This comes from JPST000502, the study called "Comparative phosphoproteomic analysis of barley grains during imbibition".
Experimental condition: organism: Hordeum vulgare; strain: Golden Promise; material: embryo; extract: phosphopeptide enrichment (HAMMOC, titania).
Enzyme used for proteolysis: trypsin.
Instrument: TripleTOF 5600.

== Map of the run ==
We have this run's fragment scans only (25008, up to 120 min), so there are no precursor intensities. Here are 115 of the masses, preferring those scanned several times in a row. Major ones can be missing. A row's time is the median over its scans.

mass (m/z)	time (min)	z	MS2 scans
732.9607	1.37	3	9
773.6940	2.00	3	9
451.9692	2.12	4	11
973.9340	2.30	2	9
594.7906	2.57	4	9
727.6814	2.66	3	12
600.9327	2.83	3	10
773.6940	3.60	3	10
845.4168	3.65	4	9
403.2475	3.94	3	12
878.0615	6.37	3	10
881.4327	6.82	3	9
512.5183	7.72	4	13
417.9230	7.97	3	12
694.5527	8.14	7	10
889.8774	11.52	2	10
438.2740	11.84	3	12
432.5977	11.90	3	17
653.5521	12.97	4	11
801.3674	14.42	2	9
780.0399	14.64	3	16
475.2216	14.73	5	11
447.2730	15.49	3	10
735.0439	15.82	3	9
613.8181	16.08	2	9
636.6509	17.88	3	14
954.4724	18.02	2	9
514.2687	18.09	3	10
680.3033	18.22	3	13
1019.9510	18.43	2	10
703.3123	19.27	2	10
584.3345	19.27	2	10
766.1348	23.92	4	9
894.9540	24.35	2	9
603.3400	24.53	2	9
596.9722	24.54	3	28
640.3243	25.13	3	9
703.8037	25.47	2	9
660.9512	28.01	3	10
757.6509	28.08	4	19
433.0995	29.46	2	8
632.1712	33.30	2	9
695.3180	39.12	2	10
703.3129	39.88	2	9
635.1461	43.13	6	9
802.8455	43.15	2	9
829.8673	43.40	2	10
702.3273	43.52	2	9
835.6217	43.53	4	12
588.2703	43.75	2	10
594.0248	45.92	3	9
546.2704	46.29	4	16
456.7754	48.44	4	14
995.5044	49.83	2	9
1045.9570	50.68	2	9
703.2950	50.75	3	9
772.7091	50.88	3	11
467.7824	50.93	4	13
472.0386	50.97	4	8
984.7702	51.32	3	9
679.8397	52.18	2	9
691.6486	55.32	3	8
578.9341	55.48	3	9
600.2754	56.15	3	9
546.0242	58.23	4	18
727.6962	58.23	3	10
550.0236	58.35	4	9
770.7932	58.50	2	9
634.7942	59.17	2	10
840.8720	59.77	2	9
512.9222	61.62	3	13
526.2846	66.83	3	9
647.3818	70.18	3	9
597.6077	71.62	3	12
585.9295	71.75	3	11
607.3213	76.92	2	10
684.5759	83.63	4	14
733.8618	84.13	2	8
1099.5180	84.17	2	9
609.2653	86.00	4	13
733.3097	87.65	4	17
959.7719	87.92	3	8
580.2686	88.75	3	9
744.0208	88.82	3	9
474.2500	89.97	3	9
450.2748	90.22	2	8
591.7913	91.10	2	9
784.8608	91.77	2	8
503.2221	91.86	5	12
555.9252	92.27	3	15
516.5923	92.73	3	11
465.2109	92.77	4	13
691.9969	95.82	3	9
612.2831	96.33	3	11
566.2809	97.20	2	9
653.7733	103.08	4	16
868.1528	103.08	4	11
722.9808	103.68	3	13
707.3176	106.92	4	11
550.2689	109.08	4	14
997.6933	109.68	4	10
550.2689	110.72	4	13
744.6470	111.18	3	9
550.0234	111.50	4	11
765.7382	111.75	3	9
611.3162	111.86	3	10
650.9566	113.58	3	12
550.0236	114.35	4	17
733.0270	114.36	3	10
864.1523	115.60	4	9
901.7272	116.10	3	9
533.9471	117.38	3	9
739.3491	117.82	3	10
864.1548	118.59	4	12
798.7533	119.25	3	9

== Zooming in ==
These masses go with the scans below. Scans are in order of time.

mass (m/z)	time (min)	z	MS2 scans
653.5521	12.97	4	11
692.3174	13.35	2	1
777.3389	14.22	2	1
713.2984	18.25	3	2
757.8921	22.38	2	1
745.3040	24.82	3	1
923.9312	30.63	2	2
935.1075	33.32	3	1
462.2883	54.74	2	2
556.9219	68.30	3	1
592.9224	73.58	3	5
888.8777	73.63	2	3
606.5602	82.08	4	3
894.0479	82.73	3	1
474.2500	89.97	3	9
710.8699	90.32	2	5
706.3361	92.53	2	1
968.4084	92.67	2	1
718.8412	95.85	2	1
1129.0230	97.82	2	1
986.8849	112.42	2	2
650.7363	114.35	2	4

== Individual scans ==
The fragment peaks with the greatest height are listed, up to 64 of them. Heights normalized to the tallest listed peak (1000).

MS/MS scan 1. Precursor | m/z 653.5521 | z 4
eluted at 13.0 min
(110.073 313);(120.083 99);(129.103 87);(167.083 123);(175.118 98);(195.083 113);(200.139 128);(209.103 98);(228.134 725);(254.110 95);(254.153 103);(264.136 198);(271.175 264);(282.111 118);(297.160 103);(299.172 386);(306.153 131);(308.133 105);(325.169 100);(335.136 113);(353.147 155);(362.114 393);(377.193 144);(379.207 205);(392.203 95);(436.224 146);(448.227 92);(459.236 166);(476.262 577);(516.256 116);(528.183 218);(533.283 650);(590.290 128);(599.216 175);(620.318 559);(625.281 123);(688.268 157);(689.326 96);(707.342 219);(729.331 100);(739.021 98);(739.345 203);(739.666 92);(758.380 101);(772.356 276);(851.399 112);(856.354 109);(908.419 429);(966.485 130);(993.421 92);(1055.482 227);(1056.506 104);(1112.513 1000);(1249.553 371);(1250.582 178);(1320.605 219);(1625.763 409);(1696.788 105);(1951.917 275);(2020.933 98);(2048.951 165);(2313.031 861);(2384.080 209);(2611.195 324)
Suggested sequence: AGVAPPS(+79.97)PSAAPAHAHGFGGSSSGPGFR
Probability correct: 85%
Close rivals: AGVAPPSPS(+79.97)AAPAHAHGFGGSSSGPGFR [10%]
The peaks do not settle the modification site.
Peak labels for the first candidate: y12 1112.513 | y24 2313.031 | b3 228.134 | y5 533.283 | y4 476.262 | y6 620.318 | y10 908.419 | y17 1625.763 | b4 299.172 | y13 1249.553 | imm H 110.073 | y21 1951.917 | a4 271.175 | y11 1055.482 | y7 707.342 | y14 1320.605 | y25 2384.080 | y3 379.207 | y4-NH3 459.236 | int(APAH) 377.193 | int(PAH) 306.153 | a3 200.139 | y13²⁺ 625.281 | y5-NH3 516.256 | y9 851.399 | y18 1696.788 | y15²⁺ 729.331 | imm F 120.083 | y1 175.118 | int(AH) 209.103 | y22-H3PO4 2020.933 | y7-H2O 689.326

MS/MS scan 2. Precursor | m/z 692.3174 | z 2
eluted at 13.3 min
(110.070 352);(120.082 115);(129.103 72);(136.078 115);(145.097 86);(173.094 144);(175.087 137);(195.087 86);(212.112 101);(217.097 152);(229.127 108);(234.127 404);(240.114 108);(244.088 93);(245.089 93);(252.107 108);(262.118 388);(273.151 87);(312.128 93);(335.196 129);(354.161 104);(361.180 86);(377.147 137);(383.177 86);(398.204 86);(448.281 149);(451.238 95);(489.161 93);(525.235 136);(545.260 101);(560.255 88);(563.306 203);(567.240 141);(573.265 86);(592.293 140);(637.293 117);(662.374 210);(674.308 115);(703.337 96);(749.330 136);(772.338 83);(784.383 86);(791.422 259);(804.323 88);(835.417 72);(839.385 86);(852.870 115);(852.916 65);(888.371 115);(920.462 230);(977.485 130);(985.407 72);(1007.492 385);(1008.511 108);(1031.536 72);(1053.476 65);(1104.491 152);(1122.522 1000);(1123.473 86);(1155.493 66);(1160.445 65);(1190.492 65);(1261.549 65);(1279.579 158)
Suggested sequence: NFDSEEVDLTSK
Probability correct: 99%
Peak labels: y10 1122.522 | a2 234.127 | b2 262.118 | y9 1007.492 | y7 791.422 | y8 920.462 | y6 662.374 | y5 563.306 | y4 448.281 | b3 377.147 | y3 335.196 | imm F 120.082 | y1-H2O 129.103

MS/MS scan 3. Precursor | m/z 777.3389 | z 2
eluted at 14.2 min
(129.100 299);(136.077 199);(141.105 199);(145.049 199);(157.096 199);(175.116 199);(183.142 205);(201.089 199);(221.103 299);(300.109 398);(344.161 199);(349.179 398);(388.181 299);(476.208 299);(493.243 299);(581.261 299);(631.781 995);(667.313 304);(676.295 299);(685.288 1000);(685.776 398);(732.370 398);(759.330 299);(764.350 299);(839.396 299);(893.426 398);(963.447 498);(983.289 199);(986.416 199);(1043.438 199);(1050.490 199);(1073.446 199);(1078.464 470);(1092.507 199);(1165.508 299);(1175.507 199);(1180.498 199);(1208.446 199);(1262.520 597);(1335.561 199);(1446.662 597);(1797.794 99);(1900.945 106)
Suggested sequence: not identified

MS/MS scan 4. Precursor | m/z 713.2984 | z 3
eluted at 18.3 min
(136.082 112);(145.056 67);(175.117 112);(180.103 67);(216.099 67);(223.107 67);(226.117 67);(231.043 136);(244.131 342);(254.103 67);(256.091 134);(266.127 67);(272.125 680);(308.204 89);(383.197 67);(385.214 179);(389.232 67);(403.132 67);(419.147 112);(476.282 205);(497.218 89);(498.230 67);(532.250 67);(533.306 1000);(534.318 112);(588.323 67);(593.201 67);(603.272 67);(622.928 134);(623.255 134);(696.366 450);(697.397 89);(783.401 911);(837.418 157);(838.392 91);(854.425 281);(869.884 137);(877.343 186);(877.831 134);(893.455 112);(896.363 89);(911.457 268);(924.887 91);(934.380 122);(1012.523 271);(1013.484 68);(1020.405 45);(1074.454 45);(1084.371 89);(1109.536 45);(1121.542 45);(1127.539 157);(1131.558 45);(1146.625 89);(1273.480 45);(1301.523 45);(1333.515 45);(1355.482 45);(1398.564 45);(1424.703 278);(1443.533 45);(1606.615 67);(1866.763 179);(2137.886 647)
Suggested sequence: DGVIM(+15.99)AC(+305.07)DTGASYGSTLR
Probability correct: 90%
Peak labels: y5 533.306 | y7 783.401 | b3 272.125 | precursor 2137.886 | y6 696.366 | a3 244.131 | y8 854.425 | y10 1012.523 | y9 911.457 | y4 476.282 | y14²⁺ 877.343 | y15 1866.763 | b4 385.214 | y11 1127.539 | y8-NH3 837.418 | y15³⁺ 622.928 | y1 175.117 | y9-H2O 893.455 | y15-H2O²⁺ 924.887 | int(GAS) 216.099 | y7-H2O²⁺ 383.197 | b5 532.250 | b6 603.272 | b11 1355.482 | y11-H2O 1109.536

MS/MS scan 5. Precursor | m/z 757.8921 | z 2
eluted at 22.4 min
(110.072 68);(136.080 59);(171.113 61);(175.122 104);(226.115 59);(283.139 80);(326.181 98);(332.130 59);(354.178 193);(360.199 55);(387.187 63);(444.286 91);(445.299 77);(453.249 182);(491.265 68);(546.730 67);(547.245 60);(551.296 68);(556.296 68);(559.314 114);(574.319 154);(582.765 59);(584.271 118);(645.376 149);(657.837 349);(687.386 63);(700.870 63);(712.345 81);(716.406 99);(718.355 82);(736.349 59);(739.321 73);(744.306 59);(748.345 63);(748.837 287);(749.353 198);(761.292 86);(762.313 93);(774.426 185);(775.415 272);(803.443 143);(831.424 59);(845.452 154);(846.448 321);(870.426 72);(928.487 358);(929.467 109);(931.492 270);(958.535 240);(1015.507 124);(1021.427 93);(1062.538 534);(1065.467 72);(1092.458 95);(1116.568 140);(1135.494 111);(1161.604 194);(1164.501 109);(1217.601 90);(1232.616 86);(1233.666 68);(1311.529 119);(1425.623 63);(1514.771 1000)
Suggested sequence: GGPAAVMQSAATLNAR
Probability correct: 99%
Peak labels: precursor 1514.771 | y10 1062.538 | y9 931.492 | y11 1161.604 | b5 354.178 | b6 453.249 | y6 645.376 | y8 803.443 | y1 175.122 | y7 716.406 | a5 326.181 | b8 712.345 | b4 283.139 | b10 870.426 | y14²⁺ 700.870 | y3 360.199
Another precursor seems to contribute: ADRDESSPYAAM(+15.99)LASQDVAVR [z=3] - y8 845.452 | y9 958.535 | b9 1021.427 | b10 1092.458

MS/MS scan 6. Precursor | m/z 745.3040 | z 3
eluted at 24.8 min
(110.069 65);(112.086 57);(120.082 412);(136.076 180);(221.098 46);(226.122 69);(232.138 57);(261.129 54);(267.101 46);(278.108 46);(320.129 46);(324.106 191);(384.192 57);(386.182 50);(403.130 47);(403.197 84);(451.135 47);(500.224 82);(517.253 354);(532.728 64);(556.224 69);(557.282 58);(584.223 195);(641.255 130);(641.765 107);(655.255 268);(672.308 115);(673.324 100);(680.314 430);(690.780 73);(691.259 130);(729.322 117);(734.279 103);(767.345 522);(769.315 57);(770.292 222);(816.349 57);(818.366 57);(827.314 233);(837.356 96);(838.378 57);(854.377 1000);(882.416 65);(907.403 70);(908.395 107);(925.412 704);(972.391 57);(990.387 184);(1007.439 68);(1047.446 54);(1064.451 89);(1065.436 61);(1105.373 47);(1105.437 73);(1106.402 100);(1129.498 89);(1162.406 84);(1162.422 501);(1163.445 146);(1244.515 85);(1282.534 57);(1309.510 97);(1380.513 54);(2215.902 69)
Suggested sequence: RS(+79.97)PYADGYDGFASSYNNGGR
Probability correct: 99%
Peak labels: y8 854.377 | y9 925.412 | y7 767.345 | b10 1162.422 | y6 680.314 | imm F 120.082 | y5 517.253 | b5 655.255 | b7 827.314 | b6 770.292 | b4 584.223 | b2 324.106 | b8 990.387 | imm Y 136.076 | b7-H3PO4 729.322 | b6-H3PO4 672.308 | y9-NH3 908.395 | b13²⁺ 734.279 | b11 1309.510 | y8-NH3 837.356 | b10-H3PO4 1064.451 | y11 1129.498 | y12 1244.515 | y4 403.197 | y5-NH3 500.224 | b12²⁺ 690.780 | y9-H2O 907.403 | b9-H3PO4 1007.439 | b10-H3PO4²⁺ 532.728 | b5-H3PO4 557.282 | imm R-NH3 112.086 | y2 232.138 | b12-H3PO4 1282.534 | b12 1380.513 | y4-NH3 386.182

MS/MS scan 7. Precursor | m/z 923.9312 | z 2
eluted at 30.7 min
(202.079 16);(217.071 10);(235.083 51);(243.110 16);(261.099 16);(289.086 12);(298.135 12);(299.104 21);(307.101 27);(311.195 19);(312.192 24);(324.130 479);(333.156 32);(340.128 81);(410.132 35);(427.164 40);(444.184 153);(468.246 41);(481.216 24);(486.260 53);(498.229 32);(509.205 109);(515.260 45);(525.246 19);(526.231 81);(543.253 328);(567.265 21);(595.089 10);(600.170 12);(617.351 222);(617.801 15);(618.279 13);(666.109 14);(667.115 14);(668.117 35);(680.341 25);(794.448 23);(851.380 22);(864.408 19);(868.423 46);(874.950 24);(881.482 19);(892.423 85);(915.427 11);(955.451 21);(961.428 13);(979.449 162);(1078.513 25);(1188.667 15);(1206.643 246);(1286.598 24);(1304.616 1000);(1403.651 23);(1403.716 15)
Suggested sequence: SNNQVPEVSPDLGS(+79.97)PVK
Probability correct: 99%
Peak labels: y12 1304.616 | b5 543.253 | y12-H3PO4 1206.643 | y9 979.449 | b4 444.184 | y8 892.423 | b5-NH3 526.231 | b8 868.423 | a5 515.260 | b4-NH3 427.164 | y6 680.341 | y10 1078.513 | precursor-H3PO4²⁺ 874.950 | y9-H2O²⁺ 481.216 | y12-H2O 1286.598 | y8-H3PO4 794.448 | b8-NH3 851.380 | b3-NH3 299.104 | b9 955.451 | y9-H3PO4 881.482 | b5-H2O 525.246 | b2 202.079 | int(NQ) 243.110 | y9-H2O 961.428 | precursor-NH3²⁺ 915.427

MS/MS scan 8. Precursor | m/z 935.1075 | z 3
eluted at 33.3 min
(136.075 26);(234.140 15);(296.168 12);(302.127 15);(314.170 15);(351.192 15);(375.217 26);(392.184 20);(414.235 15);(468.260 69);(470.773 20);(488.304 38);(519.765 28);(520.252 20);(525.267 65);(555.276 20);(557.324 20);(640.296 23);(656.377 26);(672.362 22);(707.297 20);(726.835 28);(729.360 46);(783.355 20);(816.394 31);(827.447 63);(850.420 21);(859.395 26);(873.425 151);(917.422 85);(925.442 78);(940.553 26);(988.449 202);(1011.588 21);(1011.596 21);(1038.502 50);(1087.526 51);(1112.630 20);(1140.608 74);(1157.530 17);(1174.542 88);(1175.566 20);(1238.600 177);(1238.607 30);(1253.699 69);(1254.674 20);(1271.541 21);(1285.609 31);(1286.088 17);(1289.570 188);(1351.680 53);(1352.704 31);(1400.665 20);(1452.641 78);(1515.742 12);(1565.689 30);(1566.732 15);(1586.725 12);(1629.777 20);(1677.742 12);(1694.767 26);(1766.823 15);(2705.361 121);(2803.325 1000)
Suggested sequence: RAFLS(+79.97)VGNLAELYDSVDGSGFGPHSK
Probability correct: 99%
Peak labels: precursor 2803.325 | y10 988.449 | y13 1289.570 | b11 1238.600 | y9 873.425 | y12 1174.542 | b8 925.442 | y14 1452.641 | b11-H3PO4 1140.608 | y4 468.260 | b12-H3PO4 1253.699 | b8-H3PO4 827.447 | b12 1351.680 | y11 1087.526 | b9 1038.502 | y7 729.360 | b4 488.304 | b24²⁺ 1285.609 | y8 816.394 | b9²⁺ 519.765 | y14²⁺ 726.835 | b9-H3PO4 940.553 | imm Y 136.075 | b3 375.217 | b6-H3PO4 656.377 | y24³⁺ 859.395 | y16 1694.767 | b10-H3PO4 1011.588 | y13-H2O 1271.541 | int(LYD) 392.184 | b9-H3PO4²⁺ 470.773 | b10²⁺ 555.276 | b5-H3PO4 557.324 | y15²⁺ 783.355 | b14 1629.777 | y12-NH3 1157.530 | int(LAE) 314.170 | b8-H3PO4²⁺ 414.235 | y16-NH3 1677.742

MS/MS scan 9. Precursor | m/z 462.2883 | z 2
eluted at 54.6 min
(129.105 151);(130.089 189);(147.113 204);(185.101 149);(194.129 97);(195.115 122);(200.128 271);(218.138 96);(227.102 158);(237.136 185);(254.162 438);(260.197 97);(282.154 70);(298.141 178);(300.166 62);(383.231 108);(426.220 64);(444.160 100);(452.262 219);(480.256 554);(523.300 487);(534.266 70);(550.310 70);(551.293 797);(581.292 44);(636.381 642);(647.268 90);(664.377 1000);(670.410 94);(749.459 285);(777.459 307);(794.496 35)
Suggested sequence: PRPEAIIK
Probability correct: 99%
Peak labels: b6 664.377 | b5 551.293 | a6 636.381 | b4 480.256 | a5 523.300 | b2 254.162 | b7 777.459 | a4 452.262 | y1 147.113 | y1-NH3 130.089 | b2-NH3 237.136 | int(PEA) 298.141 | int(PE) 227.102 | y2 260.197 | y6 670.410 | b5-NH3 534.266

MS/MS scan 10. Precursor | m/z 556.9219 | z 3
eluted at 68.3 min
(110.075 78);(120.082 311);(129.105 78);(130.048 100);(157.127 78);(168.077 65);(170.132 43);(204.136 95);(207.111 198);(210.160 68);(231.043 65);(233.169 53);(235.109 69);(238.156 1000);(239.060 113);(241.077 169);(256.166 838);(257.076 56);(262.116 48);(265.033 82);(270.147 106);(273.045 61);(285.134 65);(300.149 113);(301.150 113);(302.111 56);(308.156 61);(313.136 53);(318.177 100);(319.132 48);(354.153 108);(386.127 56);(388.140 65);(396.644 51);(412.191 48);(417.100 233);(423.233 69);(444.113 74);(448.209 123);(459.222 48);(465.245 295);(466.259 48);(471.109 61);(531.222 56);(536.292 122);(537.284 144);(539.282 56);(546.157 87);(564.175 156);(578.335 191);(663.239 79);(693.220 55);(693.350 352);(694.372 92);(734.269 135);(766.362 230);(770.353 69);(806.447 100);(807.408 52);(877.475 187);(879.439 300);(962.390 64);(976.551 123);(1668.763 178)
Suggested sequence: C(+305.07)HFVAIDIFNGK
Probability correct: 30%
Close rivals: C(+305.07)HFVALDIFNGK [10%]
The sequence fits with Ile and with Leu.
Peak labels for the first candidate: y6 693.350 | imm F 120.082 | y4 465.245 | y5 578.335 | y8 877.475 | precursor 1668.763 | y9 976.551 | y3-NH3 301.150 | y7 806.447 | y3 318.177 | y2 204.136 | b3 693.220 | b4²⁺ 396.644

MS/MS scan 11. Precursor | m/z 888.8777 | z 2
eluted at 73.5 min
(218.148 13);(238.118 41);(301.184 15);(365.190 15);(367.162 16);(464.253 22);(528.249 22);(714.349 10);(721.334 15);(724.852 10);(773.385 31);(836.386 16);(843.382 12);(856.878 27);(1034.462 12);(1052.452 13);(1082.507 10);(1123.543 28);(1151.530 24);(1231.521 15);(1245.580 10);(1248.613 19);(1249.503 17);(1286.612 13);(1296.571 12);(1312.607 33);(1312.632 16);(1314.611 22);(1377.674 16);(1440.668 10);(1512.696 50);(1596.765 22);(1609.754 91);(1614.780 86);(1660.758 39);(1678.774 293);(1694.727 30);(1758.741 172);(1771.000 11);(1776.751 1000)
Suggested sequence: S(+79.97)PAEPTRDESVYM(+15.99)AK
Probability correct: 99%
Peak labels: precursor 1776.751 | y14 1609.754 | y13 1512.696 | b3-H3PO4 238.118 | precursor-CH4SO²⁺ 856.878 | b11-H3PO4 1151.530 | b12-H3PO4 1314.611 | y4-CH4SO 464.253 | y4 528.249 | y11-CH4SO 1248.613 | b11 1249.503 | b4-H3PO4 367.162 | y11 1312.632 | b8-H3PO4 836.386 | y12²⁺ 721.334 | y3 365.190 | b11-H2O 1231.521 | b10-H3PO4 1052.452 | y2 218.148 | y7 843.382 | y6 714.349

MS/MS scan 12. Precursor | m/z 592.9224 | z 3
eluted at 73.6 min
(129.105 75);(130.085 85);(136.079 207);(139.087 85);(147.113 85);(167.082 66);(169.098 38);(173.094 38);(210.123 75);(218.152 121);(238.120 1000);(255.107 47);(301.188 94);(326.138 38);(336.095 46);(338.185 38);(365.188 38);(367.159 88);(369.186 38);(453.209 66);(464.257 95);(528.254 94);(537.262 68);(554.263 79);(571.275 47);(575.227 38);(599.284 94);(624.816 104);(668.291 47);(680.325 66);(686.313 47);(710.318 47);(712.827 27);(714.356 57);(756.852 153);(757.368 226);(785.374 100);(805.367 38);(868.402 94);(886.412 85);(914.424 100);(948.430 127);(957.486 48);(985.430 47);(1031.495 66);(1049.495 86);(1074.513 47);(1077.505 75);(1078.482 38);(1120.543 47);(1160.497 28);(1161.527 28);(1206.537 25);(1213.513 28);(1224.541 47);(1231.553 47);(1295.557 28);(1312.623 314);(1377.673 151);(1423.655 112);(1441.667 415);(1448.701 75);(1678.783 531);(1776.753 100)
Same neutral mass as scan 11, at another charge and at about the same time. Shared peaks include scan 11's y2, y3, y4, y6 and y11.
Suggested sequence: S(+79.97)PAEPTRDESVYM(+15.99)AK
Probability correct: 99%
Peak labels: b3-H3PO4 238.120 | y12 1441.667 | y11 1312.623 | y13²⁺ 756.852 | y12-CH4SO 1377.673 | y2 218.152 | y12-H2O 1423.655 | precursor 1776.753 | y10-H2O²⁺ 599.284 | y3-CH4SO 301.188 | y4 528.254 | b4-H3PO4 367.159 | y1-NH3 130.085 | y1 147.113 | y13-CH4SO 1448.701 | b2-H3PO4 167.082 | y6 714.356 | int(PTRDES) 686.313 | b3 336.095 | int(PA) 169.098 | y3 365.188 | y14²⁺ 805.367 | y12-NH3²⁺ 712.827

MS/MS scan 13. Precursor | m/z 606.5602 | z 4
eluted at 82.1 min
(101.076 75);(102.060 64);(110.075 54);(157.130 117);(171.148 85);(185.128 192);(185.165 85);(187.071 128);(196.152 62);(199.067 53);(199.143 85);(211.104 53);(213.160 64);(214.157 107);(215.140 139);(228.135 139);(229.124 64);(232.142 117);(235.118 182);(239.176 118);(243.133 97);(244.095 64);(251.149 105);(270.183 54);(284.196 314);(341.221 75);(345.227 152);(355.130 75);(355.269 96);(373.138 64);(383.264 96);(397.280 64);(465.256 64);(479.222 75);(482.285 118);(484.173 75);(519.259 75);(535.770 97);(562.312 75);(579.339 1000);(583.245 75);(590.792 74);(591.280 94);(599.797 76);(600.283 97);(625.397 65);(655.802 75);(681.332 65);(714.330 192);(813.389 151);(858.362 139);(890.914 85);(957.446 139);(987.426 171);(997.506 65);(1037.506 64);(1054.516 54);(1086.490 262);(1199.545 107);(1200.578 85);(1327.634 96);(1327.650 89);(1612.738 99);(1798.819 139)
Suggested sequence: LAVVLEGEGEVQIVC(+305.07)PHLGR
Probability correct: 90%
Peak labels: y5 579.339 | b3 284.196 | y7 1086.490 | b2 185.128 | int(PH) 235.118 | y6 987.426 | y3 345.227 | int(LE-CO) 215.140 | int(VQ) 228.135 | y14 1798.819 | int(EG) 187.071 | y4 482.285 | a2 157.130 | y2 232.142 | y8 1199.545 | int(HL) 251.149 | y12 1612.738 | y8²⁺ 600.283 | int(LE) 243.133 | a4 355.269 | b4 383.264 | y9 1327.634 | int(VV-CO) 171.148 | int(VL-CO) 185.165 | int(VV) 199.143 | y14-H2O²⁺ 890.914 | y11³⁺ 519.259 | int(VQI) 341.221 | y5-NH3 562.312 | y9-NH3²⁺ 655.802 | b6 625.397 | b10 997.506 | int(VL) 213.160 | int(GEG) 244.095 | int(EGEG) 373.138 | y4-NH3 465.256 | int(AVV) 270.183

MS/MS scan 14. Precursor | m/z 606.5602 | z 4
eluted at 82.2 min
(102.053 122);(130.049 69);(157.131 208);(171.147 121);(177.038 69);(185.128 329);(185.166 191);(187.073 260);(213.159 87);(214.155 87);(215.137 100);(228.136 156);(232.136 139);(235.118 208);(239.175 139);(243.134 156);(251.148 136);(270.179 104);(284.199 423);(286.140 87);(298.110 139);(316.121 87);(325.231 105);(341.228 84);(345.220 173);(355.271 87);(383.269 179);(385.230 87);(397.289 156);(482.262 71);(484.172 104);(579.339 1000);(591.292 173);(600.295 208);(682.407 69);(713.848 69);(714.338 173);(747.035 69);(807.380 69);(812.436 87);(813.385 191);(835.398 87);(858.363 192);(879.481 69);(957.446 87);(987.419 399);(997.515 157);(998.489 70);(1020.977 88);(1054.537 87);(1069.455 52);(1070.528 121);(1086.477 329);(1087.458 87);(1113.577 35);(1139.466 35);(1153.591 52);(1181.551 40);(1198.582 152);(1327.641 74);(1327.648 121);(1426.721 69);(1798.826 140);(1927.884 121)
The same precursor as scan 13 and at about the same time. Shared peaks include scan 13's y2, y3, y5, y6, y7, y8²⁺, y9 and y14.
Suggested sequence: LAVVLEGEGEVQIVC(+305.07)PHLGR
Probability correct: 90%
Peak labels: y5 579.339 | b3 284.199 | y6 987.419 | b2 185.128 | y7 1086.477 | int(EG) 187.073 | a2 157.131 | int(PH) 235.118 | y8²⁺ 600.295 | int(VL-CO) 185.166 | b4 383.269 | y3 345.220 | b10 997.515 | int(VQ) 228.136 | int(LE) 243.134 | y14 1798.826 | y2 232.136 | y17²⁺ 1070.528 | y15 1927.884 | y16²⁺ 1020.977 | int(VL) 213.159 | int(GEV) 286.140 | a4 355.271 | y9 1327.641 | b7 682.407 | y10²⁺ 713.848 | y18³⁺ 747.035 | y10 1426.721 | y7-NH3 1069.455

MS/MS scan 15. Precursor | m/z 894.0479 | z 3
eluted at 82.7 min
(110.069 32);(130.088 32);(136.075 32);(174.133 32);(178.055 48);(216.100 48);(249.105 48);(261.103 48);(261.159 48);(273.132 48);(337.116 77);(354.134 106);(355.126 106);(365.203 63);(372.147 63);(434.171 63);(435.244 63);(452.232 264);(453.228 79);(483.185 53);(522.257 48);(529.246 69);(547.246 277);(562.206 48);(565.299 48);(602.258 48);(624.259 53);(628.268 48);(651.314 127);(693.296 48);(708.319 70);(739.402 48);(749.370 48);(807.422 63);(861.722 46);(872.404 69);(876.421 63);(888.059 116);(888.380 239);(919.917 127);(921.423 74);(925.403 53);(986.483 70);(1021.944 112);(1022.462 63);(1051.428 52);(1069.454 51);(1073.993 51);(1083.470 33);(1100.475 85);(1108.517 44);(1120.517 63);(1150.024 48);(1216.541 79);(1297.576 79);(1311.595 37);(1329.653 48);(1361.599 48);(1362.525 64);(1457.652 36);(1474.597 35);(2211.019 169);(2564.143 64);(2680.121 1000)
Suggested sequence: QSSS(+79.97)PAGFLNHLNM(+15.99)DNGYESM(+15.99)LR
Probability correct: 70%
Close rivals: QSS(+79.97)SPAGFLNHLNM(+15.99)DNGYESM(+15.99)LR [20%]
The peaks do not settle the modification site.
Peak labels for the first candidate: precursor 2680.121 | precursor-NH3³⁺ 888.380 | y19 2211.019 | y5 651.314 | y15²⁺ 919.917 | precursor-H2O³⁺ 888.059 | y17²⁺ 1021.944 | y9 1100.475 | b13-H2O²⁺ 708.319 | b4-H3PO4 372.147 | y3 435.244 | y10²⁺ 624.259 | b10-H2O 1051.428 | b10 1069.454 | b2 216.100 | b11-H3PO4 1108.517 | imm H 110.069 | imm Y 136.075

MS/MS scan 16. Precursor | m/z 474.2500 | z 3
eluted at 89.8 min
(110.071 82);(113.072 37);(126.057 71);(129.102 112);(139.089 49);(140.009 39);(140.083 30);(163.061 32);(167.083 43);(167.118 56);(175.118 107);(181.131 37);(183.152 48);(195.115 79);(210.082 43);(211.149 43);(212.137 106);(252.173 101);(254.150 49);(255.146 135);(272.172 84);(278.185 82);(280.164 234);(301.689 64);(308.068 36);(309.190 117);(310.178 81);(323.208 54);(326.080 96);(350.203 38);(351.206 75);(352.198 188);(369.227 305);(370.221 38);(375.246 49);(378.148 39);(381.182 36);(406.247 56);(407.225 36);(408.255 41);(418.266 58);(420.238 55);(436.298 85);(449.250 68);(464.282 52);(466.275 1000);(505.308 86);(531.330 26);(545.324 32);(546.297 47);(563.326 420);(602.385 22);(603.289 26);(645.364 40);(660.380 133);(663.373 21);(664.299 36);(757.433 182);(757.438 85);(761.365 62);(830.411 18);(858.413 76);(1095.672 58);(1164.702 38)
Suggested sequence: ASS(+79.97)PLKPPPPPPR
Probability correct: 70%
Close rivals: AS(+79.97)SPLKPPPPPPR [25%]
The peaks do not settle the modification site.
Peak labels for the first candidate: y4 466.275 | y5 563.326 | y3 369.227 | y3-NH3 352.198 | y7 757.433 | y2-NH3 255.146 | y6 660.380 | y1 175.118 | b3 326.080 | y2 272.172 | b8 858.413 | y4-NH3 449.250 | b7 761.365 | y10 1095.672 | int(KPP) 323.208 | y5-NH3 546.297 | y11-H3PO4 1164.702 | b6 664.299 | b3-H2O 308.068 | b7²⁺ 381.182 | b7-H3PO4 663.373 | a8 830.411

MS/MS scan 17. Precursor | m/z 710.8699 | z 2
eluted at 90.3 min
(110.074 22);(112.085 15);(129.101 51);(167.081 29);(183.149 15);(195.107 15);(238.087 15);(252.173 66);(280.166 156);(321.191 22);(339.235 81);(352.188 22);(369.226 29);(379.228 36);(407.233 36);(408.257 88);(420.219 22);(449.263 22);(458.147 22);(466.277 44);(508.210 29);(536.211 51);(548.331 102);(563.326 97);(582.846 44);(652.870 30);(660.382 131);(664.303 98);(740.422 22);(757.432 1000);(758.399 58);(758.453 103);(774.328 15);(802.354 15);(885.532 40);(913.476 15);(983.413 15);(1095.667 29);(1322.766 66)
Suggested sequence: ASS(+79.97)PLKPPPPPPR
Probability correct: 98%
Peak labels: y7 757.432 | y6 660.382 | y10²⁺ 548.331 | b6 664.303 | y5 563.326 | b5 536.211 | y4 466.277 | y11-H3PO4²⁺ 582.846 | y8 885.532 | y7²⁺ 379.228 | y3 369.226 | y10 1095.667 | y7-NH3 740.422

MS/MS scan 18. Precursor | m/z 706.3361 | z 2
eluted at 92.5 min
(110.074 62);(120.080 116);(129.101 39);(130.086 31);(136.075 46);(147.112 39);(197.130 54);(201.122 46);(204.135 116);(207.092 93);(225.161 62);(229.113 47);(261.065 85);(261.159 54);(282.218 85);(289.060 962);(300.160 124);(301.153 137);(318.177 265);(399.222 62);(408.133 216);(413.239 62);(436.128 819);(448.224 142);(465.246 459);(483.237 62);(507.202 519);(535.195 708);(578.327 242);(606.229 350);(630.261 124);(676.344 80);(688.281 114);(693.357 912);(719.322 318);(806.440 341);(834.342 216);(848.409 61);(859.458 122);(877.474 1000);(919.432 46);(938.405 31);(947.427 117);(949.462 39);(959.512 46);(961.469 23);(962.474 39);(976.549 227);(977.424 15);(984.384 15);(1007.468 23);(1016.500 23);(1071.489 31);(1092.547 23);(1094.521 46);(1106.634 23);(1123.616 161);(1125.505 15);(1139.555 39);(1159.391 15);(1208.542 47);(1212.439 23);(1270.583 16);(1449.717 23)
Suggested sequence: C(+47.98)HFVAIDIFNGK
Probability correct: 65%
Close rivals: C(+47.98)HFVALDIFNGK [20%]
The sequence fits with Ile and with Leu.
Peak labels for the first candidate: y8 877.474 | b2 289.060 | y6 693.357 | b3 436.128 | b4 535.195 | a4 507.202 | y4 465.246 | b5 606.229 | y7 806.440 | b6 719.322 | y3 318.177 | y5 578.327 | y9 976.549 | b7 834.342 | a3 408.133 | y10 1123.616 | y4-NH3 448.224 | y3-NH3 301.153 | y8-H2O 859.458 | b8 947.427 | imm F 120.080 | y2 204.135 | a2 261.065 | imm H 110.074 | int(VAID) 399.222 | int(AIDI) 413.239 | int(IF) 261.159 | b10 1208.542 | a8 919.432 | y9-NH3 959.512 | y1-H2O 129.101 | y1 147.112 | y1-NH3 130.086

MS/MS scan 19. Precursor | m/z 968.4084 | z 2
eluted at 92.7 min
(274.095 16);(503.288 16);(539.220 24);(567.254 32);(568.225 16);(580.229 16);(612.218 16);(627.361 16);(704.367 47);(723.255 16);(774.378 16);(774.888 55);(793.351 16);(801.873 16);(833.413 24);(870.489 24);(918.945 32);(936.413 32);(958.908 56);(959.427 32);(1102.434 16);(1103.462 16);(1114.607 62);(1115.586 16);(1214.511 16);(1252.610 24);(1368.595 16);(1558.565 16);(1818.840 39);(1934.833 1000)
Suggested sequence: DAQ(+0.98)DHS(+79.97)SPLAESNGSLAR
Probability correct: 25%
Close rivals: DAQDHSS(+79.97)PLAESNGSLAR picked at isotope +1 [20%]; DAQDHS(+79.97)SPLAESNGSLAR picked at isotope +1 [15%]
Peak labels for the first candidate: y11 1114.607 | y7 704.367 | y8 833.413 | y5 503.288 | y13 1368.595

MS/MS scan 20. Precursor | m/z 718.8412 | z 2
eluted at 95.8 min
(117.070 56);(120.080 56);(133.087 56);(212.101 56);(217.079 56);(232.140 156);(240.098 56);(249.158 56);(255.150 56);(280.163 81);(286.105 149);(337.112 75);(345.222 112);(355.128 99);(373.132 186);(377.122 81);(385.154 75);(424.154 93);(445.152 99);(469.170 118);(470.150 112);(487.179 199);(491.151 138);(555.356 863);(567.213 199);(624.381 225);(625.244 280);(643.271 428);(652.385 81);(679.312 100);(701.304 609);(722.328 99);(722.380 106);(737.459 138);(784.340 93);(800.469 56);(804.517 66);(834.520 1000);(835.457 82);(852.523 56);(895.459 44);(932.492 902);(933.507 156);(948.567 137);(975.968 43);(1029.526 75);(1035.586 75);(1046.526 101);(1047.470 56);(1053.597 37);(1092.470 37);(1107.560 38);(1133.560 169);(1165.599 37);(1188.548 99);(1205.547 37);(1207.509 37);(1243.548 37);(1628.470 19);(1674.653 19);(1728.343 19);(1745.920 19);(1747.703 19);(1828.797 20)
Suggested sequence: DSTSNPLS(+79.97)PILGR
Probability correct: 99%
Peak labels: y8-H3PO4 834.520 | y8 932.492 | y5 555.356 | y6-H3PO4 624.381 | b5-H2O 487.179 | b4-H2O 373.132 | y10 1133.560 | y2 232.140 | b3-H2O 286.105 | y7-H3PO4 737.459 | y9-H3PO4 948.567 | y3 345.222 | y9 1046.526 | b8-H3PO4 784.340 | y7 835.457 | y10-H3PO4 1035.586 | y9-NH3 1029.526 | int(NP) 212.101 | b11-H3PO4 1107.560 | b10 1092.470 | b11 1205.547

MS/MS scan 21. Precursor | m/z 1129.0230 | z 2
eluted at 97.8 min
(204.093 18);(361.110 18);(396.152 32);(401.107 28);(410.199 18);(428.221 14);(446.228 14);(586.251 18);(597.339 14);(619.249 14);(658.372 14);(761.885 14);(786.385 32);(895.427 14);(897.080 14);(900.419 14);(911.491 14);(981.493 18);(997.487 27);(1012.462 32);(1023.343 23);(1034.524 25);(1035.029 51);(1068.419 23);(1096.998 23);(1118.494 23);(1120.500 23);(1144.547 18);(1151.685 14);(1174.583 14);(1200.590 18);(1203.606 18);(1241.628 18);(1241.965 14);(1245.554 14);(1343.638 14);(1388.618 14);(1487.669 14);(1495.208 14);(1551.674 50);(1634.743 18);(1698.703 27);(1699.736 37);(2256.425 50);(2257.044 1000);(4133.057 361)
Suggested sequence: STGISLFYQM(+15.99)TPESLEM(+15.99)YK
Probability correct: 90%
Peak labels: precursor 2257.044 | y12 1551.674 | y6 786.385 | y8 1012.462 | b9 997.487 | precursor-NH3²⁺ 1120.500 | y4 586.251 | b10 1144.547 | y13-CH4SO 1634.743 | b5-H2O 428.221 | b5 446.228 | y11 1388.618

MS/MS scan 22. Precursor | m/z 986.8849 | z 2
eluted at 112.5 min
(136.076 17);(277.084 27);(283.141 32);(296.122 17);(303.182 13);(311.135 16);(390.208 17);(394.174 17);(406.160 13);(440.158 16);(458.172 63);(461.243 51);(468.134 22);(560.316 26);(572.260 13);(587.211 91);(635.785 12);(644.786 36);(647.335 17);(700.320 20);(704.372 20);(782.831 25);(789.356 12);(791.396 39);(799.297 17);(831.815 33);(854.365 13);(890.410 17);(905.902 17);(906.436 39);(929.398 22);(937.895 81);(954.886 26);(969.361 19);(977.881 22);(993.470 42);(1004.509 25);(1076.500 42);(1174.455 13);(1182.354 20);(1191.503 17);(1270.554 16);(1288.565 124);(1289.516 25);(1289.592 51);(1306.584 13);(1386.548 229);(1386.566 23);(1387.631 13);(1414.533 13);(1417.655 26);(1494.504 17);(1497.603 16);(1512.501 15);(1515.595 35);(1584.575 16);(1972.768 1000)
Suggested sequence: FYM(+15.99)EPDT(+79.97)SDSGSVASGAR
Probability correct: 90%
Close rivals: FYM(+15.99)EPDTS(+79.97)DSGSVASGAR [10%]
The peaks do not settle the modification site.
Peak labels for the first candidate: y14 1386.548 | y14-H3PO4 1288.565 | b4 587.211 | precursor-H3PO4²⁺ 937.895 | b3 458.172 | y5 461.243 | y11 993.470 | y12-H3PO4 1076.500 | y9 791.396 | y10 906.436 | y14-H3PO4²⁺ 644.786 | y15 1515.595 | y16²⁺ 831.815 | a2 283.141 | int(M(+15.99)E) 277.084 | y6 560.316 | precursor-CH4SO²⁺ 954.886 | y13 1289.516 | y16-H3PO4²⁺ 782.831 | precursor-H2O²⁺ 977.881 | y8 704.372 | b9 1182.354 | b8-H3PO4 969.361 | imm Y 136.076 | y4 390.208 | b3-CH4SO 394.174 | y7 647.335 | b6 799.297 | y13-H3PO4 1191.503 | b13-H2O 1494.504 | y15-H2O 1497.603 | b3-H2O 440.158 | b2 311.135 | b13 1512.501 | y3 303.182 | y12 1174.455 | b13-H3PO4 1414.533

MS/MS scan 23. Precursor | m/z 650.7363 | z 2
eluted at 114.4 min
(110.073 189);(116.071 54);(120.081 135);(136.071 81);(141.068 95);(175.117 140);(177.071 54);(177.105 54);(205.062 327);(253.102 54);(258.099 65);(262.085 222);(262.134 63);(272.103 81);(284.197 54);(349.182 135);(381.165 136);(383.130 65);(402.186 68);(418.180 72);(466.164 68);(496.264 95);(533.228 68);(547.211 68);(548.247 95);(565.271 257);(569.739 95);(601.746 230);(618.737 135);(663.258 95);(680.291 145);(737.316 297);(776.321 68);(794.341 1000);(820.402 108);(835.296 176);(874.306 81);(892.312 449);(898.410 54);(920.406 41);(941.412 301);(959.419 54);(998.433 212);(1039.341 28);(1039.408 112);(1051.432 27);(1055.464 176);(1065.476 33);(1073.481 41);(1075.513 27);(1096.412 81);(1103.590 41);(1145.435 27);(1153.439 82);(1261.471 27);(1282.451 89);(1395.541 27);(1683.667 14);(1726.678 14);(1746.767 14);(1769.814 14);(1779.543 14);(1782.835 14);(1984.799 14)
Suggested sequence: M(+15.99)GGFGGDS(+79.97)FSSR
Probability correct: 90%
Peak labels: y8-H3PO4 794.341 | y8 892.312 | b2 205.062 | y9-H3PO4 941.412 | y7-H3PO4 737.316 | y5-H3PO4 565.271 | precursor-H3PO4²⁺ 601.746 | b3 262.085 | y10-H3PO4 998.433 | y7 835.296 | y11-H3PO4 1055.464 | y6-H3PO4 680.291 | y1 175.117 | imm F 120.081 | y3 349.182 | precursor-CH4SO²⁺ 618.737 | y9 1039.408 | y5 663.258 | y11 1153.439 | y8-H2O 874.306 | y10 1096.412 | a2 177.071 | b10 1039.341

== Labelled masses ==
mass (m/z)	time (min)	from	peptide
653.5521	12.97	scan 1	AGVAPPS(+79.97)PSAAPAHAHGFGGSSSGPGFR (site uncertain)
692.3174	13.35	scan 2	NFDSEEVDLTSK
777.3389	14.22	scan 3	not assigned
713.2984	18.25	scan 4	DGVIM(+15.99)AC(+305.07)DTGASYGSTLR
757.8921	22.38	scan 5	GGPAAVMQSAATLNAR
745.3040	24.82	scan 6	RS(+79.97)PYADGYDGFASSYNNGGR
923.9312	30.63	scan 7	SNNQVPEVSPDLGS(+79.97)PVK
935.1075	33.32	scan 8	RAFLS(+79.97)VGNLAELYDSVDGSGFGPHSK
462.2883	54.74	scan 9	PRPEAIIK
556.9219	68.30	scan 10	C(+305.07)HFVAIDIFNGK (only a guess)
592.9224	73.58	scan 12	S(+79.97)PAEPTRDESVYM(+15.99)AK
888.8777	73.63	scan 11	S(+79.97)PAEPTRDESVYM(+15.99)AK
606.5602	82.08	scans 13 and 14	LAVVLEGEGEVQIVC(+305.07)PHLGR
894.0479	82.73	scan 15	QSSS(+79.97)PAGFLNHLNM(+15.99)DNGYESM(+15.99)LR (site uncertain)
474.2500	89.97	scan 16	ASS(+79.97)PLKPPPPPPR (site uncertain)
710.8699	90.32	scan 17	ASS(+79.97)PLKPPPPPPR
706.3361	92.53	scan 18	C(+47.98)HFVAIDIFNGK (I or L uncertain)
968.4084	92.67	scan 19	DAQ(+0.98)DHS(+79.97)SPLAESNGSLAR (only a guess)
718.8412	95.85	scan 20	DSTSNPLS(+79.97)PILGR
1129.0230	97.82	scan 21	STGISLFYQM(+15.99)TPESLEM(+15.99)YK
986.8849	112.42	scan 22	FYM(+15.99)EPDT(+79.97)SDSGSVASGAR (site uncertain)
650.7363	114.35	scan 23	M(+15.99)GGFGGDS(+79.97)FSSR